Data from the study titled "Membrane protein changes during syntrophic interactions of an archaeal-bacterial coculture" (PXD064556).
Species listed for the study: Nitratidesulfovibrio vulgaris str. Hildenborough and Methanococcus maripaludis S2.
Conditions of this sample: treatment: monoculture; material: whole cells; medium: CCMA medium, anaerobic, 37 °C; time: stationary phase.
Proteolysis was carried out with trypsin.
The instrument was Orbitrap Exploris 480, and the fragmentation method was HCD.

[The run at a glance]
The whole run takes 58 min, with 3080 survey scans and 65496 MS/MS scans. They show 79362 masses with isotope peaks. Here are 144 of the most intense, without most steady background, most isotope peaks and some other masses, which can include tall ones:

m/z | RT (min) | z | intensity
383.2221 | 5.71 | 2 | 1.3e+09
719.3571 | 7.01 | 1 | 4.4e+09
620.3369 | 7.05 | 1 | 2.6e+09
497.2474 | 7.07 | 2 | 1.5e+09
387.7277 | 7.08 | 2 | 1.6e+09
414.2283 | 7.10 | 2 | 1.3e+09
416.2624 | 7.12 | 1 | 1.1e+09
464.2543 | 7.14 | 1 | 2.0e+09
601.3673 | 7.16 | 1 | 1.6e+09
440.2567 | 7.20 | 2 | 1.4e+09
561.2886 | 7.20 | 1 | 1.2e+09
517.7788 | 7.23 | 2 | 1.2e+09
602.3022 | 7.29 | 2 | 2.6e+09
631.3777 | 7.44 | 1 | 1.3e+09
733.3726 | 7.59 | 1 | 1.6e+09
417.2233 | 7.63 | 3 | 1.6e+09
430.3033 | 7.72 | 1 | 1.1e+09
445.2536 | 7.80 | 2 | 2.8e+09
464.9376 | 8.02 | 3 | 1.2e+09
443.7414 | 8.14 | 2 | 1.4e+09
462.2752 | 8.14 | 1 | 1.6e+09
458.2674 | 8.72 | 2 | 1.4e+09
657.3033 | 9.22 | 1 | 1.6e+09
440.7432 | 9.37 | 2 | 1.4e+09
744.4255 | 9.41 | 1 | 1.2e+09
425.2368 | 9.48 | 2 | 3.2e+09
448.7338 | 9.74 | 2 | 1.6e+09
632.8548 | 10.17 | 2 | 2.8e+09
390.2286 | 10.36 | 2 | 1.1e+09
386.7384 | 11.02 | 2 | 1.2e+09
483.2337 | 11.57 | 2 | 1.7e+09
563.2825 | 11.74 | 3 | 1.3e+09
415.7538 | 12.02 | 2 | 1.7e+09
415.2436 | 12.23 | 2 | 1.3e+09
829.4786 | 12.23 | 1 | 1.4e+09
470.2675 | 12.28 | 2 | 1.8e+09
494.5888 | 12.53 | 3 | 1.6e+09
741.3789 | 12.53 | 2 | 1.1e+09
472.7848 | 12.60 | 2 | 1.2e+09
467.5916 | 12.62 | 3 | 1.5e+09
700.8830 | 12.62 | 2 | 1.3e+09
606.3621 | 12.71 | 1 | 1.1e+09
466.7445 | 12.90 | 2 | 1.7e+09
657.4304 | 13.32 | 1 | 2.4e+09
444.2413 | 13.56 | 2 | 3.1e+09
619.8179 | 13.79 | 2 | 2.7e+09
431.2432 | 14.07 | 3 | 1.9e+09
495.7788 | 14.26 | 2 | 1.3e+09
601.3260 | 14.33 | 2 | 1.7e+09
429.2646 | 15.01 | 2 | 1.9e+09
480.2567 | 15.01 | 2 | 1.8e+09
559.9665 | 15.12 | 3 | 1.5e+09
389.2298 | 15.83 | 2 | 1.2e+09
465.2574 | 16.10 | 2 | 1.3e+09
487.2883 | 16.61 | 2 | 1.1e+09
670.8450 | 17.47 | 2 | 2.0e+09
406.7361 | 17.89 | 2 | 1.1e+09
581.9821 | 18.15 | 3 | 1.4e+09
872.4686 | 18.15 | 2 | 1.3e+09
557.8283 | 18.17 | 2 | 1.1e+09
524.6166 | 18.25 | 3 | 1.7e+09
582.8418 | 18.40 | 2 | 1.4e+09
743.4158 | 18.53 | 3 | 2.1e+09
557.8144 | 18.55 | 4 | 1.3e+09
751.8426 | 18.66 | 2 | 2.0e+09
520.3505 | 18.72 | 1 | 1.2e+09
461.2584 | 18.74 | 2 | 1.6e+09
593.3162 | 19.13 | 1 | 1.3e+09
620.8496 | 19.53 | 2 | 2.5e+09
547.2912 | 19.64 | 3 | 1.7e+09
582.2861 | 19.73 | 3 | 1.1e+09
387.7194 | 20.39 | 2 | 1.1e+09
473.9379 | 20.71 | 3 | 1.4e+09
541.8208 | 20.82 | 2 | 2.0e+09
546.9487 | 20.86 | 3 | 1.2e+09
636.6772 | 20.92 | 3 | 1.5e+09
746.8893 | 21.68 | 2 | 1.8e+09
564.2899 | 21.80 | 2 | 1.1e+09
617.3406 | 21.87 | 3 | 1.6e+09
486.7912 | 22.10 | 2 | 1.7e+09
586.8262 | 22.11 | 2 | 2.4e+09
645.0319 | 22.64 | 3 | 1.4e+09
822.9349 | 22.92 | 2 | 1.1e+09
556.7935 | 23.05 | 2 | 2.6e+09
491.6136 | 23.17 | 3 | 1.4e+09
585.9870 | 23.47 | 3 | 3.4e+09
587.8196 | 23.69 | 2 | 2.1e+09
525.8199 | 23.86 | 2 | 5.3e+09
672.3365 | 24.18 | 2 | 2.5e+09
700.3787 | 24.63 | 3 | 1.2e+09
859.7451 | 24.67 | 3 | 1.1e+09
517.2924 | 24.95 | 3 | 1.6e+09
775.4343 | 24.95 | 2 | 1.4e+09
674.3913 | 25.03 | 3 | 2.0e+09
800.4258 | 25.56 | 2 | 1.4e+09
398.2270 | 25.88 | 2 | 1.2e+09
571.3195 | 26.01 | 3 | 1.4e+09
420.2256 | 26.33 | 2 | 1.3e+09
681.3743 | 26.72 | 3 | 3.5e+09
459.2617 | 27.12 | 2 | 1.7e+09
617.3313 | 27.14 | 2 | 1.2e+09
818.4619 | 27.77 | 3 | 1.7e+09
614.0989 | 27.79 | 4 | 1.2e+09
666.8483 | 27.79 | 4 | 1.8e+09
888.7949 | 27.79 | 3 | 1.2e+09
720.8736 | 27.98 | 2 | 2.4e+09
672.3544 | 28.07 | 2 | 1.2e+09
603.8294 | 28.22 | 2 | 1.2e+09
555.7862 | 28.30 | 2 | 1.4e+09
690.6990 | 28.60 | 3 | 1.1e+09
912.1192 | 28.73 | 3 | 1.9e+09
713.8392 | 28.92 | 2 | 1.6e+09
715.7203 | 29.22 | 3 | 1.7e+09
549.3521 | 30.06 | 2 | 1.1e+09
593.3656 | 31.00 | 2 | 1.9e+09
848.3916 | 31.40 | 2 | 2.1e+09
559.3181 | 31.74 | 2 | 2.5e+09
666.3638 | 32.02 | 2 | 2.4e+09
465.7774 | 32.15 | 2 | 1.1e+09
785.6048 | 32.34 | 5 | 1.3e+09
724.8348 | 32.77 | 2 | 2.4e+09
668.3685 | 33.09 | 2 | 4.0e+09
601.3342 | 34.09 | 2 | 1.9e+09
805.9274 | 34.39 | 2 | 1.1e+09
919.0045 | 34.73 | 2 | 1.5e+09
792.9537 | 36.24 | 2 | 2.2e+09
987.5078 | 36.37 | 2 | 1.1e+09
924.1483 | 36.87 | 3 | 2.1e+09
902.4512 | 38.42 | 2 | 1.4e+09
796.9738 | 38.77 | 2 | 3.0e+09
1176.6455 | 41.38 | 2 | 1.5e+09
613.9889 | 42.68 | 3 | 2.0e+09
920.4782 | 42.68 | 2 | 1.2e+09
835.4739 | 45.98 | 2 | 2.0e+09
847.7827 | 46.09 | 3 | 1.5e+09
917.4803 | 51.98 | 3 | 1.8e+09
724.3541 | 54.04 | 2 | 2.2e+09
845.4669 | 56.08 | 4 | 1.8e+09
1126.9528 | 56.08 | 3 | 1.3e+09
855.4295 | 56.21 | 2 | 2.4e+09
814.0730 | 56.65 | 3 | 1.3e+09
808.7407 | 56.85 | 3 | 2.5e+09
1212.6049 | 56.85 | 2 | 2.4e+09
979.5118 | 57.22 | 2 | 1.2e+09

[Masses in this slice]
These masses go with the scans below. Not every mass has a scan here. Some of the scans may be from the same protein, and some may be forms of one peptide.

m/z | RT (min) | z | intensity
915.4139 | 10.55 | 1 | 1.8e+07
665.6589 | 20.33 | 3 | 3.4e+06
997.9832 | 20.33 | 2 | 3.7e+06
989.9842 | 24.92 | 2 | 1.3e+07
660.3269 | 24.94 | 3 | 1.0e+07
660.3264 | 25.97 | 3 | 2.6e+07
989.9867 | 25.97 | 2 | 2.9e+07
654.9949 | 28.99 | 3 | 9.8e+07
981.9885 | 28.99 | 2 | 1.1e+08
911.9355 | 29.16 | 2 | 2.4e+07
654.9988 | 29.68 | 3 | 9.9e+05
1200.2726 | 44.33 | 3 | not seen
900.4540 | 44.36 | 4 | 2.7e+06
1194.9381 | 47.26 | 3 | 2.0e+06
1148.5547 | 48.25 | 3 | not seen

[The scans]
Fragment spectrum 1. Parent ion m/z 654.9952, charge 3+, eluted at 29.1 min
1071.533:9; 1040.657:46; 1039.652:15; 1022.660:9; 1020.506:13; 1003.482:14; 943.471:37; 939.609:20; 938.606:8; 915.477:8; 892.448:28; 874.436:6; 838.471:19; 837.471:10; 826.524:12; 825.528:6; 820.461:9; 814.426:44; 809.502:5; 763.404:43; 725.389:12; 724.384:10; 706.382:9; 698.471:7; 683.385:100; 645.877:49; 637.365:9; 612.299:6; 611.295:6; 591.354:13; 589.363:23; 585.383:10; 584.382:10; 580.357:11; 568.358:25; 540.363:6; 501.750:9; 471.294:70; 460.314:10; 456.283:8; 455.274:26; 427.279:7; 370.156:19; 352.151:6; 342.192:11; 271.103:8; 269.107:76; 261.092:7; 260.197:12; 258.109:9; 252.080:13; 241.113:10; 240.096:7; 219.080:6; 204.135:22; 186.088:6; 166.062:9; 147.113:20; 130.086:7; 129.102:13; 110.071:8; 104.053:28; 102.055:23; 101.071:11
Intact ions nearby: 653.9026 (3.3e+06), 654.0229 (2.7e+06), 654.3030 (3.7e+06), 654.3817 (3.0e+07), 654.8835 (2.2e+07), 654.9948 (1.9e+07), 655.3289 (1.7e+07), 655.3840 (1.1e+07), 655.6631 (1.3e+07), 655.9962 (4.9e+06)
Suggested sequence: RGQILDMEQEGDMSIIK
Confidence: near certain, 99%
From: Elongation factor 2 (fusA, Q6LXI2)
What each peak is: imm. Q = 101.071, imm. E = 102.055, imm. M = 104.053, y1-H2O+ = 129.102, y1-NH3+ = 130.086, y1+ = 147.113, internal GQ = 186.088, internal MS = 219.080, internal EQ-H2O = 240.096, internal EQ = 258.109, y2+ = 260.197, internal ME = 261.092, b3+ = 342.192, a4+ = 427.279, b4+ = 455.274, y4+ = 460.314, y9-H2O++ = 501.750, a5+ = 540.363, b5+ = 568.358, y5+ = 591.354, b6+ = 683.385, y6+ = 706.382, y7+ = 763.404, b7+ = 814.426, y8-H2O+ = 874.436, y8+ = 892.448, a8+ = 915.477, b8+ = 943.471, y9-NH3+ = 1003.482, y9+ = 1020.506, b9+ = 1071.533
Another precursor seems to contribute: MHTLQLLPGIGK, charge 2, m/z 654.38; its peaks: y2+ = 204.135, b2+ = 269.107, b3+ = 370.156, y5+ = 471.294, y6+ = 584.382, b5+ = 611.295, b6+ = 724.384, b7+ = 837.471, y9+ = 938.606, y10+ = 1039.652

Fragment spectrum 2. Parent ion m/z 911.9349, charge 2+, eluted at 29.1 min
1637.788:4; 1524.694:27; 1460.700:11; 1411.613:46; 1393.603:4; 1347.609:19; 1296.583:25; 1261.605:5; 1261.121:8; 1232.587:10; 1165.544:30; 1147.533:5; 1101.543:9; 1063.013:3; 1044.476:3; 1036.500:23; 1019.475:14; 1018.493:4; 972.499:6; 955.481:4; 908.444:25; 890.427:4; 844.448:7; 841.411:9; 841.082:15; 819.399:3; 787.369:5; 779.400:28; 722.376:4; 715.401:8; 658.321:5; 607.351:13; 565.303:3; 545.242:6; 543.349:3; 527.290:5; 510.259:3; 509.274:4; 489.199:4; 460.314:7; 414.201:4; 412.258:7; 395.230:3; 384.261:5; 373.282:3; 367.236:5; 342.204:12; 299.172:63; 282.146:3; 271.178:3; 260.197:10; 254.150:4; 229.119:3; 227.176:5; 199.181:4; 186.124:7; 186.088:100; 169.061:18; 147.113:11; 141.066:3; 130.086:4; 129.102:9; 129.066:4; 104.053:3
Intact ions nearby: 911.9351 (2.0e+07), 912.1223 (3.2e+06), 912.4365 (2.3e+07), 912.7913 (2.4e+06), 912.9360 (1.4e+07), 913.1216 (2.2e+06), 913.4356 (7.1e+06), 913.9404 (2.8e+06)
Relative to scan 1, this peptide measures about 140.11 Da lighter. Recurring here: that scan's y1+, y2+ and y4+.
Suggested sequence: GQILDMEQEGDM(+15.99)SIIK
Confidence: near certain, 99%
From: Elongation factor 2 (fusA, Q6LXI2)
What each peak is: imm. M = 104.053, y1-H2O+ = 129.102, y1-NH3+ = 130.086, y1+ = 147.113, b2-NH3+ = 169.061, b2+ = 186.088, internal IL-CO = 199.181, internal IL = 227.176, internal LD = 229.119, y2+ = 260.197, a3+ = 271.178, b3-NH3+ = 282.146, b3+ = 299.172, internal ILD = 342.204, y3+ = 373.282, a4+ = 384.261, b4-NH3+ = 395.230, b4+ = 412.258, y4+ = 460.314, b5-H2O+ = 509.274, b5-NH3+ = 510.259, b5+ = 527.290, y5-CH4SO+ = 543.349, y5+ = 607.351, b6+ = 658.321, y7-CH4SO+ = 715.401, y6+ = 722.376, y7+ = 779.400, b7+ = 787.369, y14++ = 819.399, y8-CH4SO+ = 844.448, y8-H2O+ = 890.427, y8+ = 908.444, y9-CH4SO+ = 972.499, y9-H2O+ = 1018.493, y9-NH3+ = 1019.475, y9+ = 1036.500, b9+ = 1044.476, y10-CH4SO+ = 1101.543, y10-H2O+ = 1147.533, y10+ = 1165.544, y11-CH4SO+ = 1232.587, y11+ = 1296.583, y12-CH4SO+ = 1347.609, y12-H2O+ = 1393.603, y12+ = 1411.613, y13-CH4SO+ = 1460.700, y13+ = 1524.694, y14+ = 1637.788

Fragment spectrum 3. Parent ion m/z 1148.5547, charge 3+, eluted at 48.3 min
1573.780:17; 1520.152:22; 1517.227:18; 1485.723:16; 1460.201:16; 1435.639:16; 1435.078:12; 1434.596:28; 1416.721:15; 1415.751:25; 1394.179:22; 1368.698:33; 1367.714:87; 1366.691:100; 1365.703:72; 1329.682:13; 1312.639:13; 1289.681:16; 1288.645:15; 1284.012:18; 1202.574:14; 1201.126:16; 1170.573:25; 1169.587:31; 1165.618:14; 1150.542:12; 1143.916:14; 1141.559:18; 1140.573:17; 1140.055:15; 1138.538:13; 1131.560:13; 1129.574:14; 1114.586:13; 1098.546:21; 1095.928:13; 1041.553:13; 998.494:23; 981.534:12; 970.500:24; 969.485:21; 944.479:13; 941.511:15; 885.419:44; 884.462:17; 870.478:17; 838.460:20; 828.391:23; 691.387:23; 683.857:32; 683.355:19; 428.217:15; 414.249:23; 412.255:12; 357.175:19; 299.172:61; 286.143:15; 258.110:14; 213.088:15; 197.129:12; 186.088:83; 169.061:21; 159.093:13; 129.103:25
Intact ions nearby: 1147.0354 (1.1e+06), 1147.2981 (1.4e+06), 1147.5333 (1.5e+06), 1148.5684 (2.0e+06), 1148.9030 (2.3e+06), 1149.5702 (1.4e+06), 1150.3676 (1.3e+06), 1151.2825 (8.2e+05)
Suggested sequence: GQILDM(+15.99)EQEGDMSIIKSSVPVAEMFGFAGAIR via the M+1 peak
Confidence: long shot, 30%
Lower-ranked matches: GQILDM(+15.99)EQ(+0.98)EGDMSIIKSSVPVAEMFGFAGAIR - long shot, 30%; GQILDMEQEGDM(+15.99)SIIKSSVPVAEMFGFAGAIR via the M+1 peak - long shot, 30%
From: Elongation factor 2 (fusA, Q6LXI2)
What each peak is (top candidate): b2-NH3+ = 169.061, b2+ = 186.088, b3+ = 299.172, b4+ = 412.255, y13++ = 683.355, y13++ isotope = 683.857, y7+ = 691.387, y8+ = 838.460, y10+ = 1098.546, y11+ = 1169.587, y13+ = 1365.703

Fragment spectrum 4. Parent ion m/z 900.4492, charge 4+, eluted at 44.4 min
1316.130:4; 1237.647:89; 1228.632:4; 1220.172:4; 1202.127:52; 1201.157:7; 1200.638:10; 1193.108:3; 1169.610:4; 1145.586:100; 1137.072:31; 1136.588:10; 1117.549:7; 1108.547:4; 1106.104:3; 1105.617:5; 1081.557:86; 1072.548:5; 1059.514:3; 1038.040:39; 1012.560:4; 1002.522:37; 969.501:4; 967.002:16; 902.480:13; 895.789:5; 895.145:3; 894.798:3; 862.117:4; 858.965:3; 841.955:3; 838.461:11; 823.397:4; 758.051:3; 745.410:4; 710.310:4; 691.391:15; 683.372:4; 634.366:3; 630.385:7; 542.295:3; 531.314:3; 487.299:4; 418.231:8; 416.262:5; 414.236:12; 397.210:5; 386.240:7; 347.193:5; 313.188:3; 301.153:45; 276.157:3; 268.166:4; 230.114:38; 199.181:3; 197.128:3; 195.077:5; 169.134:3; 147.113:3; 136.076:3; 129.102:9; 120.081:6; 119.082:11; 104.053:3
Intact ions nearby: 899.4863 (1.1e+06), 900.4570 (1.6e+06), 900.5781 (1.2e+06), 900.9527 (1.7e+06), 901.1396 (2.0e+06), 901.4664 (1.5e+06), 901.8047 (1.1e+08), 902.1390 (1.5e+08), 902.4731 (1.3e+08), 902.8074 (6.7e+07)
Suggested sequence: RGQILDM(+15.99)EQEGDMSIIKSSVPVAEMFGFAGAIR
Confidence: likely, 75%
Lower-ranked matches: RGQILDMEQEGDM(+15.99)SIIKSSVPVAEMFGFAGAIR - long shot, 15%
From: Elongation factor 2 (fusA, Q6LXI2)
What each peak is (top candidate): imm. M = 104.053, imm. F = 120.081, y4+ = 416.262, y5+ = 487.299, y6+ = 634.366, y7+ = 691.391, y8+ = 838.461, y9+ = 969.501, y21++ = 1106.104, b20-H2O++ = 1108.547, b20++ = 1117.549

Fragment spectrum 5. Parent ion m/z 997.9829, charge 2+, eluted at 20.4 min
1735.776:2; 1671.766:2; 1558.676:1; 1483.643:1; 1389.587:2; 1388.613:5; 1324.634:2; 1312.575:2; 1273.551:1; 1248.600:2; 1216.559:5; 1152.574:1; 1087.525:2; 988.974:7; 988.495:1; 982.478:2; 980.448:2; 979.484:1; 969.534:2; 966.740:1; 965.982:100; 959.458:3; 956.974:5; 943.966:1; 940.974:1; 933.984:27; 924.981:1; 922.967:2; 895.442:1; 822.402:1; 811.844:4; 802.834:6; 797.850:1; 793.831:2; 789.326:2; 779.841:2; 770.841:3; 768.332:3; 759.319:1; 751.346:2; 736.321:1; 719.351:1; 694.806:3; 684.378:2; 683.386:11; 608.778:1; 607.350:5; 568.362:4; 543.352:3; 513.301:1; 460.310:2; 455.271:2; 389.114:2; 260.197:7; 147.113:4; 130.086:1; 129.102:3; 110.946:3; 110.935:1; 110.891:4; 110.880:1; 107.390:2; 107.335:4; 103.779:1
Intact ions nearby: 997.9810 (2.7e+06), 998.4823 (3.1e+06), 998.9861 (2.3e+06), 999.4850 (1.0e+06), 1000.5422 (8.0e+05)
Against scan 1, this peptide measures about 31.99 Da heavier. The peaks in common include that scan's b4+, b5+, b6+, y1+, y2+ and y4+.
Suggested sequence: RGQILDM(+15.99)EQEGDM(+15.99)SIIK
Confidence: near certain, 99%
From: Elongation factor 2 (fusA, Q6LXI2)
What each peak is: y1-H2O+ = 129.102, y1-NH3+ = 130.086, y1+ = 147.113, y2+ = 260.197, b4+ = 455.271, y4+ = 460.310, y5-CH4SO+ = 543.352, b5+ = 568.362, y5+ = 607.350, b10++ = 608.778, b6+ = 683.386, b12++ = 694.806, b13-H2O++ = 759.319, b13++ = 768.332, y13++ = 770.841, b14-H2O++ = 802.834, b14++ = 811.844, b8+ = 959.458, prec-CH4SO++ = 965.982, prec-H2O++ = 988.974, b9+ = 1087.525, b10+ = 1216.559, y11+ = 1312.575, b12+ = 1388.613, b14-CH4SO+ = 1558.676, b15-CH4SO+ = 1671.766, b15+ = 1735.776

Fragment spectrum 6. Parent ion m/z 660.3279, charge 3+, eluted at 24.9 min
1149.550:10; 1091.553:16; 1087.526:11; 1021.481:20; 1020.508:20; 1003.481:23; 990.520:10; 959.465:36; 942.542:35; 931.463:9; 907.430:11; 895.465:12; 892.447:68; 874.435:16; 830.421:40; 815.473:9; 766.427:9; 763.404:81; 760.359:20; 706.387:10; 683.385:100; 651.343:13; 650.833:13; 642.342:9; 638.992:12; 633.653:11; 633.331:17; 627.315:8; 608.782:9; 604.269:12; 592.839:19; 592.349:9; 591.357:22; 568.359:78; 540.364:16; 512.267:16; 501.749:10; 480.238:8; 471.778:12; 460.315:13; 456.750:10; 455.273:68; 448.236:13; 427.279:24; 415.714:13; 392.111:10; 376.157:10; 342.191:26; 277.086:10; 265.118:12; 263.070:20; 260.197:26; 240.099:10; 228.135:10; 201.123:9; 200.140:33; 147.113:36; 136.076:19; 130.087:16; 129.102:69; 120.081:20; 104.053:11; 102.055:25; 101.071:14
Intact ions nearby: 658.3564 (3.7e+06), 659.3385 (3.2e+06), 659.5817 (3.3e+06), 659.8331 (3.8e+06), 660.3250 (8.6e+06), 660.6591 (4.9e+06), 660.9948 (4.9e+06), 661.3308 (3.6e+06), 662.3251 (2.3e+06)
Relative to scan 5, this peptide measures about 15.99 Da lighter. Recurring here: scan 5's b5+, b6+, b8+, b9+, b10++, y1+, y2+ and y4+. Shifted by that mass: scan 5's y5+ to 591.357.
Suggested sequence: RGQILDM(+15.99)EQEGDMSIIK
Confidence: near certain, 99%
From: Elongation factor 2 (fusA, Q6LXI2)
What each peak is: imm. Q = 101.071, imm. E = 102.055, imm. M = 104.053, y1-H2O+ = 129.102, y1-NH3+ = 130.087, y1+ = 147.113, internal SI = 201.123, y2+ = 260.197, internal DM(+15.99) = 263.070, internal M(+15.99)E = 277.086, b3+ = 342.191, internal LDM(+15.99) = 376.157, internal DM(+15.99)E = 392.111, b7++ = 415.714, a4+ = 427.279, b4+ = 455.273, y4+ = 460.315, b8++ = 480.238, y9-H2O++ = 501.749, a5+ = 540.364, b5+ = 568.359, y5+ = 591.357, b10++ = 608.782, prec-CH4SO+++ = 638.992, b6+ = 683.385, y6+ = 706.387, y7+ = 763.404, b7-CH4SO+ = 766.427, b7+ = 830.421, y8-H2O+ = 874.435, y8+ = 892.447, b8-CH4SO+ = 895.465, a8+ = 931.463, b8+ = 959.465, y9-NH3+ = 1003.481, y9+ = 1020.508, b9+ = 1087.526, y10+ = 1149.550

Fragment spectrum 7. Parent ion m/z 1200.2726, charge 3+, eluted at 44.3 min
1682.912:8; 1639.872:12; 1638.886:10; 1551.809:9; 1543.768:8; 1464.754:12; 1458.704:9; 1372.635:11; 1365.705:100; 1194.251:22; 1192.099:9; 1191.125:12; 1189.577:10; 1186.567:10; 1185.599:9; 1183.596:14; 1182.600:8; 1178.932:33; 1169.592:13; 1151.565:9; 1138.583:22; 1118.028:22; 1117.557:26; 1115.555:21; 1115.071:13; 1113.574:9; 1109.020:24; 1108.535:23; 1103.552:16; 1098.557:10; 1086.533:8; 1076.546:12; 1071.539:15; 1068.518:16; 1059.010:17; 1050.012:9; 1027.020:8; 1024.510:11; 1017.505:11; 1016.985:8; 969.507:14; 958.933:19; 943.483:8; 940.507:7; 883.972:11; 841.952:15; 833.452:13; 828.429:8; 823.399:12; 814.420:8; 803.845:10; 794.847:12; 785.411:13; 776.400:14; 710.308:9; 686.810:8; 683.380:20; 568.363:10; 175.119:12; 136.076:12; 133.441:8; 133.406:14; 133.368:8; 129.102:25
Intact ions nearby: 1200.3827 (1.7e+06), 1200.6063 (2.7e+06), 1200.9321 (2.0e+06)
Against scan 1, the neutral mass is about 1635.83 Da heavier. The peaks in common include that scan's b5+, b6+, b7+, b8+ and b9+.
Suggested sequence: RGQILDMEQEGDM(+15.99)SIIKSSVPVAEMFGFAGAIR
Confidence: near certain, 99%
From: Elongation factor 2 (fusA, Q6LXI2)
What each peak is: y1+ = 175.119, b5+ = 568.363, b6+ = 683.380, b12++ = 686.810, y15++ = 776.400, b14-H2O++ = 794.847, b14++ = 803.845, b7+ = 814.420, y17++ = 883.972, y18++ = 940.507, b8+ = 943.483, y9+ = 969.507, b18++ = 1024.510, b19-H2O++ = 1059.010, b9+ = 1071.539, y10+ = 1098.557, b20-H2O++ = 1108.535, b20-NH3++ = 1109.020, b20++ = 1117.557, y11-H2O+ = 1151.565, y11+ = 1169.592, prec-CH4SO+++ = 1178.932, y23-H2O++ = 1191.125, prec-H2O+++ = 1194.251, y13+ = 1365.705, b12+ = 1372.635, y27++ = 1458.704, y14+ = 1464.754, y15+ = 1551.809

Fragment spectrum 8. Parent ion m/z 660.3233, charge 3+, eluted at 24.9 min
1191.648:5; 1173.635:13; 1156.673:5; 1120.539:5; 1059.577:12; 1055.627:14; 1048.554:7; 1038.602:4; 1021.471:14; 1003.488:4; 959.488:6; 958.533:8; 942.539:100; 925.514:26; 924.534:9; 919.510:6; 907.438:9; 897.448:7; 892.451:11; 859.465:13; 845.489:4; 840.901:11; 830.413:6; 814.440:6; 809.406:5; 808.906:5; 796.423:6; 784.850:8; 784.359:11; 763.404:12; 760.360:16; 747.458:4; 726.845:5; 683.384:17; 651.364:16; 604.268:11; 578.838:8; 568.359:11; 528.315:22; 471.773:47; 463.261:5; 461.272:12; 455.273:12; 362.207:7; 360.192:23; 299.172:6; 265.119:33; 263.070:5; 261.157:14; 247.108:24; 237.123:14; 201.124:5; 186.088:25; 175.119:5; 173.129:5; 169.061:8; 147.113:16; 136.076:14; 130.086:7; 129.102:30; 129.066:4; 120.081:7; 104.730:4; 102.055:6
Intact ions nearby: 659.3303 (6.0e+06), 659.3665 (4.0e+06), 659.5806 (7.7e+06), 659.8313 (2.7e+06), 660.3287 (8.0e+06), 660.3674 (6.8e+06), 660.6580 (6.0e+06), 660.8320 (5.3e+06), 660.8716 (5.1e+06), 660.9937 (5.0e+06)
The same precursor as scan 6 and at about the same time. Shared peaks include that scan's b4+, b5+, b6+, b7+, y1+, y7+ and y8+.
Suggested sequence: RGQILDM(+15.99)EQEGDMSIIK
Confidence: very likely, 90%
From: Elongation factor 2 (fusA, Q6LXI2)
What each peak is: imm. E = 102.055, y1-H2O+ = 129.102, y1-NH3+ = 130.086, y1+ = 147.113, b4+ = 455.273, b5+ = 568.359, b6+ = 683.384, y7+ = 763.404, b7+ = 830.413, y8+ = 892.451, y9-NH3+ = 1003.488
Another precursor seems to contribute: VTVNFGVGEAGDR, charge 2, m/z 660.83; its peaks: y1+ = 175.119, b2+ = 201.124, y6+ = 604.268, y8+ = 760.360, y10+ = 1021.471, y11+ = 1120.539

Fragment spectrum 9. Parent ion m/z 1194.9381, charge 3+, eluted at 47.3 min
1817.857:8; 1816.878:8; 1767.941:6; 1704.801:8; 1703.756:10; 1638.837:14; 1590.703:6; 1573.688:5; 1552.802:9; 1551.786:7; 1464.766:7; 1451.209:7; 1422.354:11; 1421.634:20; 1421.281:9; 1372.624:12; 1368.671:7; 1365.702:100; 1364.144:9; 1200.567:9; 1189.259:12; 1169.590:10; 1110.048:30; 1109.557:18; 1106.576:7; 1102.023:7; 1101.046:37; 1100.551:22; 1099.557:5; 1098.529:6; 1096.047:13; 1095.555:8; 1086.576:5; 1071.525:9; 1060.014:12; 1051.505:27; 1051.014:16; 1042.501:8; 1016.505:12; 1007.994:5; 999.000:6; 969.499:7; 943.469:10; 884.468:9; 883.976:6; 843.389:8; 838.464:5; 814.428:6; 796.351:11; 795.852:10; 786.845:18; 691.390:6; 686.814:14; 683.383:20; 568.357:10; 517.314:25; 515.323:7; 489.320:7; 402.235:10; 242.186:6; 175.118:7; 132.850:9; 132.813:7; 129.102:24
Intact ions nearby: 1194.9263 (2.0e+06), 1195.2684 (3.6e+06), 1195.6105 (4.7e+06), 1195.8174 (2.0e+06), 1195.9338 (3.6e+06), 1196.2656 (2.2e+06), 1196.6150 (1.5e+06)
Compared with scan 7, the neutral mass is about 16.00 Da lighter. Shared peaks include scan 7's b12++, y1+, y9+, y11+, y13+, y14+, y15+ and y17++. Moved by the same mass, divided by the ion's charge: scan 7's b14++ to 795.852, b18++ to 1016.505, b20++ to 1109.557.
Suggested sequence: RGQILDMEQEGDMSIIKSSVPVAEMFGFAGAIR
Confidence: near certain, 99%
From: Elongation factor 2 (fusA, Q6LXI2)
What each peak is: y1+ = 175.118, internal IK = 242.186, internal KSSV = 402.235, b5+ = 568.357, b6+ = 683.383, b12++ = 686.814, y7+ = 691.390, b14-H2O++ = 786.845, b14++ = 795.852, b14++ isotope = 796.351, b7+ = 814.428, y8+ = 838.464, b15-H2O++ = 843.389, y17++ = 883.976, b8+ = 943.469, y9+ = 969.499, b18-NH3++ = 1007.994, b18++ = 1016.505, b19-H2O++ = 1051.014, b19-NH3++ = 1051.505, b19++ = 1060.014, b9+ = 1071.525, y10+ = 1098.529, b20-H2O++ = 1100.551, b20-NH3++ = 1101.046, b20++ = 1109.557, y11+ = 1169.590, prec-NH3+++ = 1189.259, b10+ = 1200.567, b25-H2O++ = 1364.144, y13+ = 1365.702, b12+ = 1372.624, y14+ = 1464.766, y15+ = 1551.786, y15+ isotope = 1552.802, b14-NH3+ = 1573.688, b14+ = 1590.703, y16+ = 1638.837, b15+ = 1703.756, b16+ = 1816.878

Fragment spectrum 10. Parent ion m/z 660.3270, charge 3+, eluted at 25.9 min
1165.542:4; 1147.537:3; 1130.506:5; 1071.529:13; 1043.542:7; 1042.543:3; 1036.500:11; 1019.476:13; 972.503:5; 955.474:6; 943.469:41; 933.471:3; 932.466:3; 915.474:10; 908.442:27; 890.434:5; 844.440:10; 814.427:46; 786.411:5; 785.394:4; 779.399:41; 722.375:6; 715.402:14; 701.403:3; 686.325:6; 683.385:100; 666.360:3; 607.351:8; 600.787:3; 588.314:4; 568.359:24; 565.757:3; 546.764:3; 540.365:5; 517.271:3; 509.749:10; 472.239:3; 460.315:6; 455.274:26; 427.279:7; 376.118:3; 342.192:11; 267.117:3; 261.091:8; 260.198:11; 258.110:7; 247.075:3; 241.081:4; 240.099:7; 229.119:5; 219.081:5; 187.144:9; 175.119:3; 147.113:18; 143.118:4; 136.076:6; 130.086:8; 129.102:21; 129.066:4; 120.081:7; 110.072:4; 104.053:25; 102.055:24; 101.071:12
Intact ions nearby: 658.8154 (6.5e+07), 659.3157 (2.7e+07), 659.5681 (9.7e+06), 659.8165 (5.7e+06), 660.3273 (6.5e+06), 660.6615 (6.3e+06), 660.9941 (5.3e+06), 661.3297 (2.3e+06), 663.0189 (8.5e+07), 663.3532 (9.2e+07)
The same precursor as scan 6. A modification may sit on another residue here, which would move the fragments between the two sites. The peaks in common include that scan's b3+, b4+, b5+, b6+, y1+, y2+ and y4+.
Suggested sequence: RGQILDMEQEGDM(+15.99)SIIK
Confidence: near certain, 99%
From: Elongation factor 2 (fusA, Q6LXI2)
What each peak is: imm. Q = 101.071, imm. E = 102.055, imm. M = 104.053, y1-H2O+ = 129.102, y1-NH3+ = 130.086, y1+ = 147.113, y3++ = 187.144, internal DM-CO = 219.081, internal LD = 229.119, internal EQ-H2O = 240.099, internal DM = 247.075, internal EQ = 258.110, y2+ = 260.198, internal ME = 261.091, b3+ = 342.192, internal DME = 376.118, a4+ = 427.279, b4+ = 455.274, y4+ = 460.315, b8++ = 472.239, y9-H2O++ = 509.749, a5+ = 540.365, b5+ = 568.359, b10++ = 600.787, y5+ = 607.351, b6-NH3+ = 666.360, b6+ = 683.385, y7-CH4SO+ = 715.402, y6+ = 722.375, y7+ = 779.399, b7+ = 814.427, y8-CH4SO+ = 844.440, y8-H2O+ = 890.434, y8+ = 908.442, a8+ = 915.474, b8+ = 943.469, y9-CH4SO+ = 972.503, y9-NH3+ = 1019.476, y9+ = 1036.500, b9+ = 1071.529, y10-H2O+ = 1147.537, y10+ = 1165.542

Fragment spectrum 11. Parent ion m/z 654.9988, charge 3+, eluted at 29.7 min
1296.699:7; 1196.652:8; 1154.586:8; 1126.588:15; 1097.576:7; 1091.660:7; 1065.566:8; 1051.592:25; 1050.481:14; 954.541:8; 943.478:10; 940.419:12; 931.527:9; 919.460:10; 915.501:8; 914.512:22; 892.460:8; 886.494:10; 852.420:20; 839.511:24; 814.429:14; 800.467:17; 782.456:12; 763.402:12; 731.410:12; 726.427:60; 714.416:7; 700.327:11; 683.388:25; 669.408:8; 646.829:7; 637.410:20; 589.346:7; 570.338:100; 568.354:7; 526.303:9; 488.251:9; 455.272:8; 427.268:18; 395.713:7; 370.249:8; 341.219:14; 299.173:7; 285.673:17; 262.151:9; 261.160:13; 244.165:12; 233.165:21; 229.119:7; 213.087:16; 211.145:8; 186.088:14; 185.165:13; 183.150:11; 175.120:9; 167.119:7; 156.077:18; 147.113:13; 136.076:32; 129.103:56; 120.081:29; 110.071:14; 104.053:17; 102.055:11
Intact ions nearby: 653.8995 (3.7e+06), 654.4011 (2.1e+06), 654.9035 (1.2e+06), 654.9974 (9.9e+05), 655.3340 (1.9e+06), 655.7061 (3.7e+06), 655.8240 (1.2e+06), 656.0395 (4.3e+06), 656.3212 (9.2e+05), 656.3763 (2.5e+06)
Same precursor as scan 1. The peaks in common include that scan's b4+, b5+, b6+, b7+, b8+, y1+, y7+ and y8+.
Suggested sequence: RGQILDMEQEGDMSIIK
Confidence: very likely, 90%
From: Elongation factor 2 (fusA, Q6LXI2)
What each peak is: imm. E = 102.055, imm. M = 104.053, y1-H2O+ = 129.103, y1+ = 147.113, b4+ = 455.272, b5+ = 568.354, b6+ = 683.388, y7+ = 763.402, b7+ = 814.429, y8+ = 892.460, b8+ = 943.478

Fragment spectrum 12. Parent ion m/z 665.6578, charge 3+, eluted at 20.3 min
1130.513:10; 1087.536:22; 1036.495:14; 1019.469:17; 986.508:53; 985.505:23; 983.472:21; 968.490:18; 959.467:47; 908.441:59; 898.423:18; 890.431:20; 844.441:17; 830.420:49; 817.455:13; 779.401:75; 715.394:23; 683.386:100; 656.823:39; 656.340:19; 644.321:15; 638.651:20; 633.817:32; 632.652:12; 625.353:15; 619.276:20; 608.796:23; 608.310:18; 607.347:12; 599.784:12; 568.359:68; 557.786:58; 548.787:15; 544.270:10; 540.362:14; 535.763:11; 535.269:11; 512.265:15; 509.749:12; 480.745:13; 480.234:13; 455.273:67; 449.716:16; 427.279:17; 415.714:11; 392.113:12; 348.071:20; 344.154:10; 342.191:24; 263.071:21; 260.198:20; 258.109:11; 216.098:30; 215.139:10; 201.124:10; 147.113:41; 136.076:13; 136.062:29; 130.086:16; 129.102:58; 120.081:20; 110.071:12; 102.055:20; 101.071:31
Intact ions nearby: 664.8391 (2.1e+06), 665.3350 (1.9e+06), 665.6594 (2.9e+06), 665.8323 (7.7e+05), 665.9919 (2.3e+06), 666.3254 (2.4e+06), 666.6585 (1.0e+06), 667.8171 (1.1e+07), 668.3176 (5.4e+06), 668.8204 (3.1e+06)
Same neutral mass as scan 5, in a different charge state and at about the same time. The peaks in common include that scan's b4+, b5+, b6+, b8+, b9+, y1+, y2+ and y5+.
Suggested sequence: RGQILDM(+15.99)EQEGDM(+15.99)SIIK
Confidence: near certain, 99%
From: Elongation factor 2 (fusA, Q6LXI2)
What each peak is: imm. Q = 101.071, imm. E = 102.055, y1-H2O+ = 129.102, y1-NH3+ = 130.086, y1+ = 147.113, internal SI = 201.124, internal EQ = 258.109, y2+ = 260.198, internal DM(+15.99) = 263.071, b3+ = 342.191, internal DM(+15.99)E = 392.113, b7++ = 415.714, a4+ = 427.279, b4+ = 455.273, b8++ = 480.234, y9-H2O++ = 509.749, a5+ = 540.362, b9++ = 544.270, b5+ = 568.359, b10-H2O++ = 599.784, y5+ = 607.347, b10++ = 608.796, prec-CH4SO+++ = 644.321, b6+ = 683.386, y7+ = 779.401, b7+ = 830.420, y8-CH4SO+ = 844.441, y8-H2O+ = 890.431, y8+ = 908.441, b8+ = 959.467, y9-NH3+ = 1019.469, y9+ = 1036.495, b9+ = 1087.536

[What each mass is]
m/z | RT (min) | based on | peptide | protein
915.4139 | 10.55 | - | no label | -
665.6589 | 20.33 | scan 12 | RGQILDM(+15.99)EQEGDM(+15.99)SIIK | fusA
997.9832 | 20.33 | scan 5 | RGQILDM(+15.99)EQEGDM(+15.99)SIIK | fusA
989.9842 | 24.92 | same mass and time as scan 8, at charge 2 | RGQILDM(+15.99)EQEGDMSIIK | fusA
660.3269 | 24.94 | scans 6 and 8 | RGQILDM(+15.99)EQEGDMSIIK | fusA
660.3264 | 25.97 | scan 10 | RGQILDMEQEGDM(+15.99)SIIK | fusA
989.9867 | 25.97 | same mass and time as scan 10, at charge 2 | RGQILDMEQEGDM(+15.99)SIIK | fusA
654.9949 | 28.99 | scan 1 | RGQILDMEQEGDMSIIK | fusA
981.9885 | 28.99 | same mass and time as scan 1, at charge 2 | RGQILDMEQEGDMSIIK | fusA
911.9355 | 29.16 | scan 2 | GQILDMEQEGDM(+15.99)SIIK | fusA
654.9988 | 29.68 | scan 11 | RGQILDMEQEGDMSIIK | fusA
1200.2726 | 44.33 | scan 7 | RGQILDMEQEGDM(+15.99)SIIKSSVPVAEMFGFAGAIR | fusA
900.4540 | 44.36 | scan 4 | RGQILDM(+15.99)EQEGDMSIIKSSVPVAEMFGFAGAIR (site uncertain) | fusA
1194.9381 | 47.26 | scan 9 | RGQILDMEQEGDMSIIKSSVPVAEMFGFAGAIR | fusA
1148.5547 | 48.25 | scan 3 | GQILDM(+15.99)EQEGDMSIIKSSVPVAEMFGFAGAIR via the M+1 peak (modification uncertain) | fusA

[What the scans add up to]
- Scans 1, 2, 3, 4, 5, 6, 7, 8, 9, 10, 11 and 12: 4 peptides of Elongation factor 2 (fusA, Q6LXI2). These scans cover residues 655-687 of its 727 residues.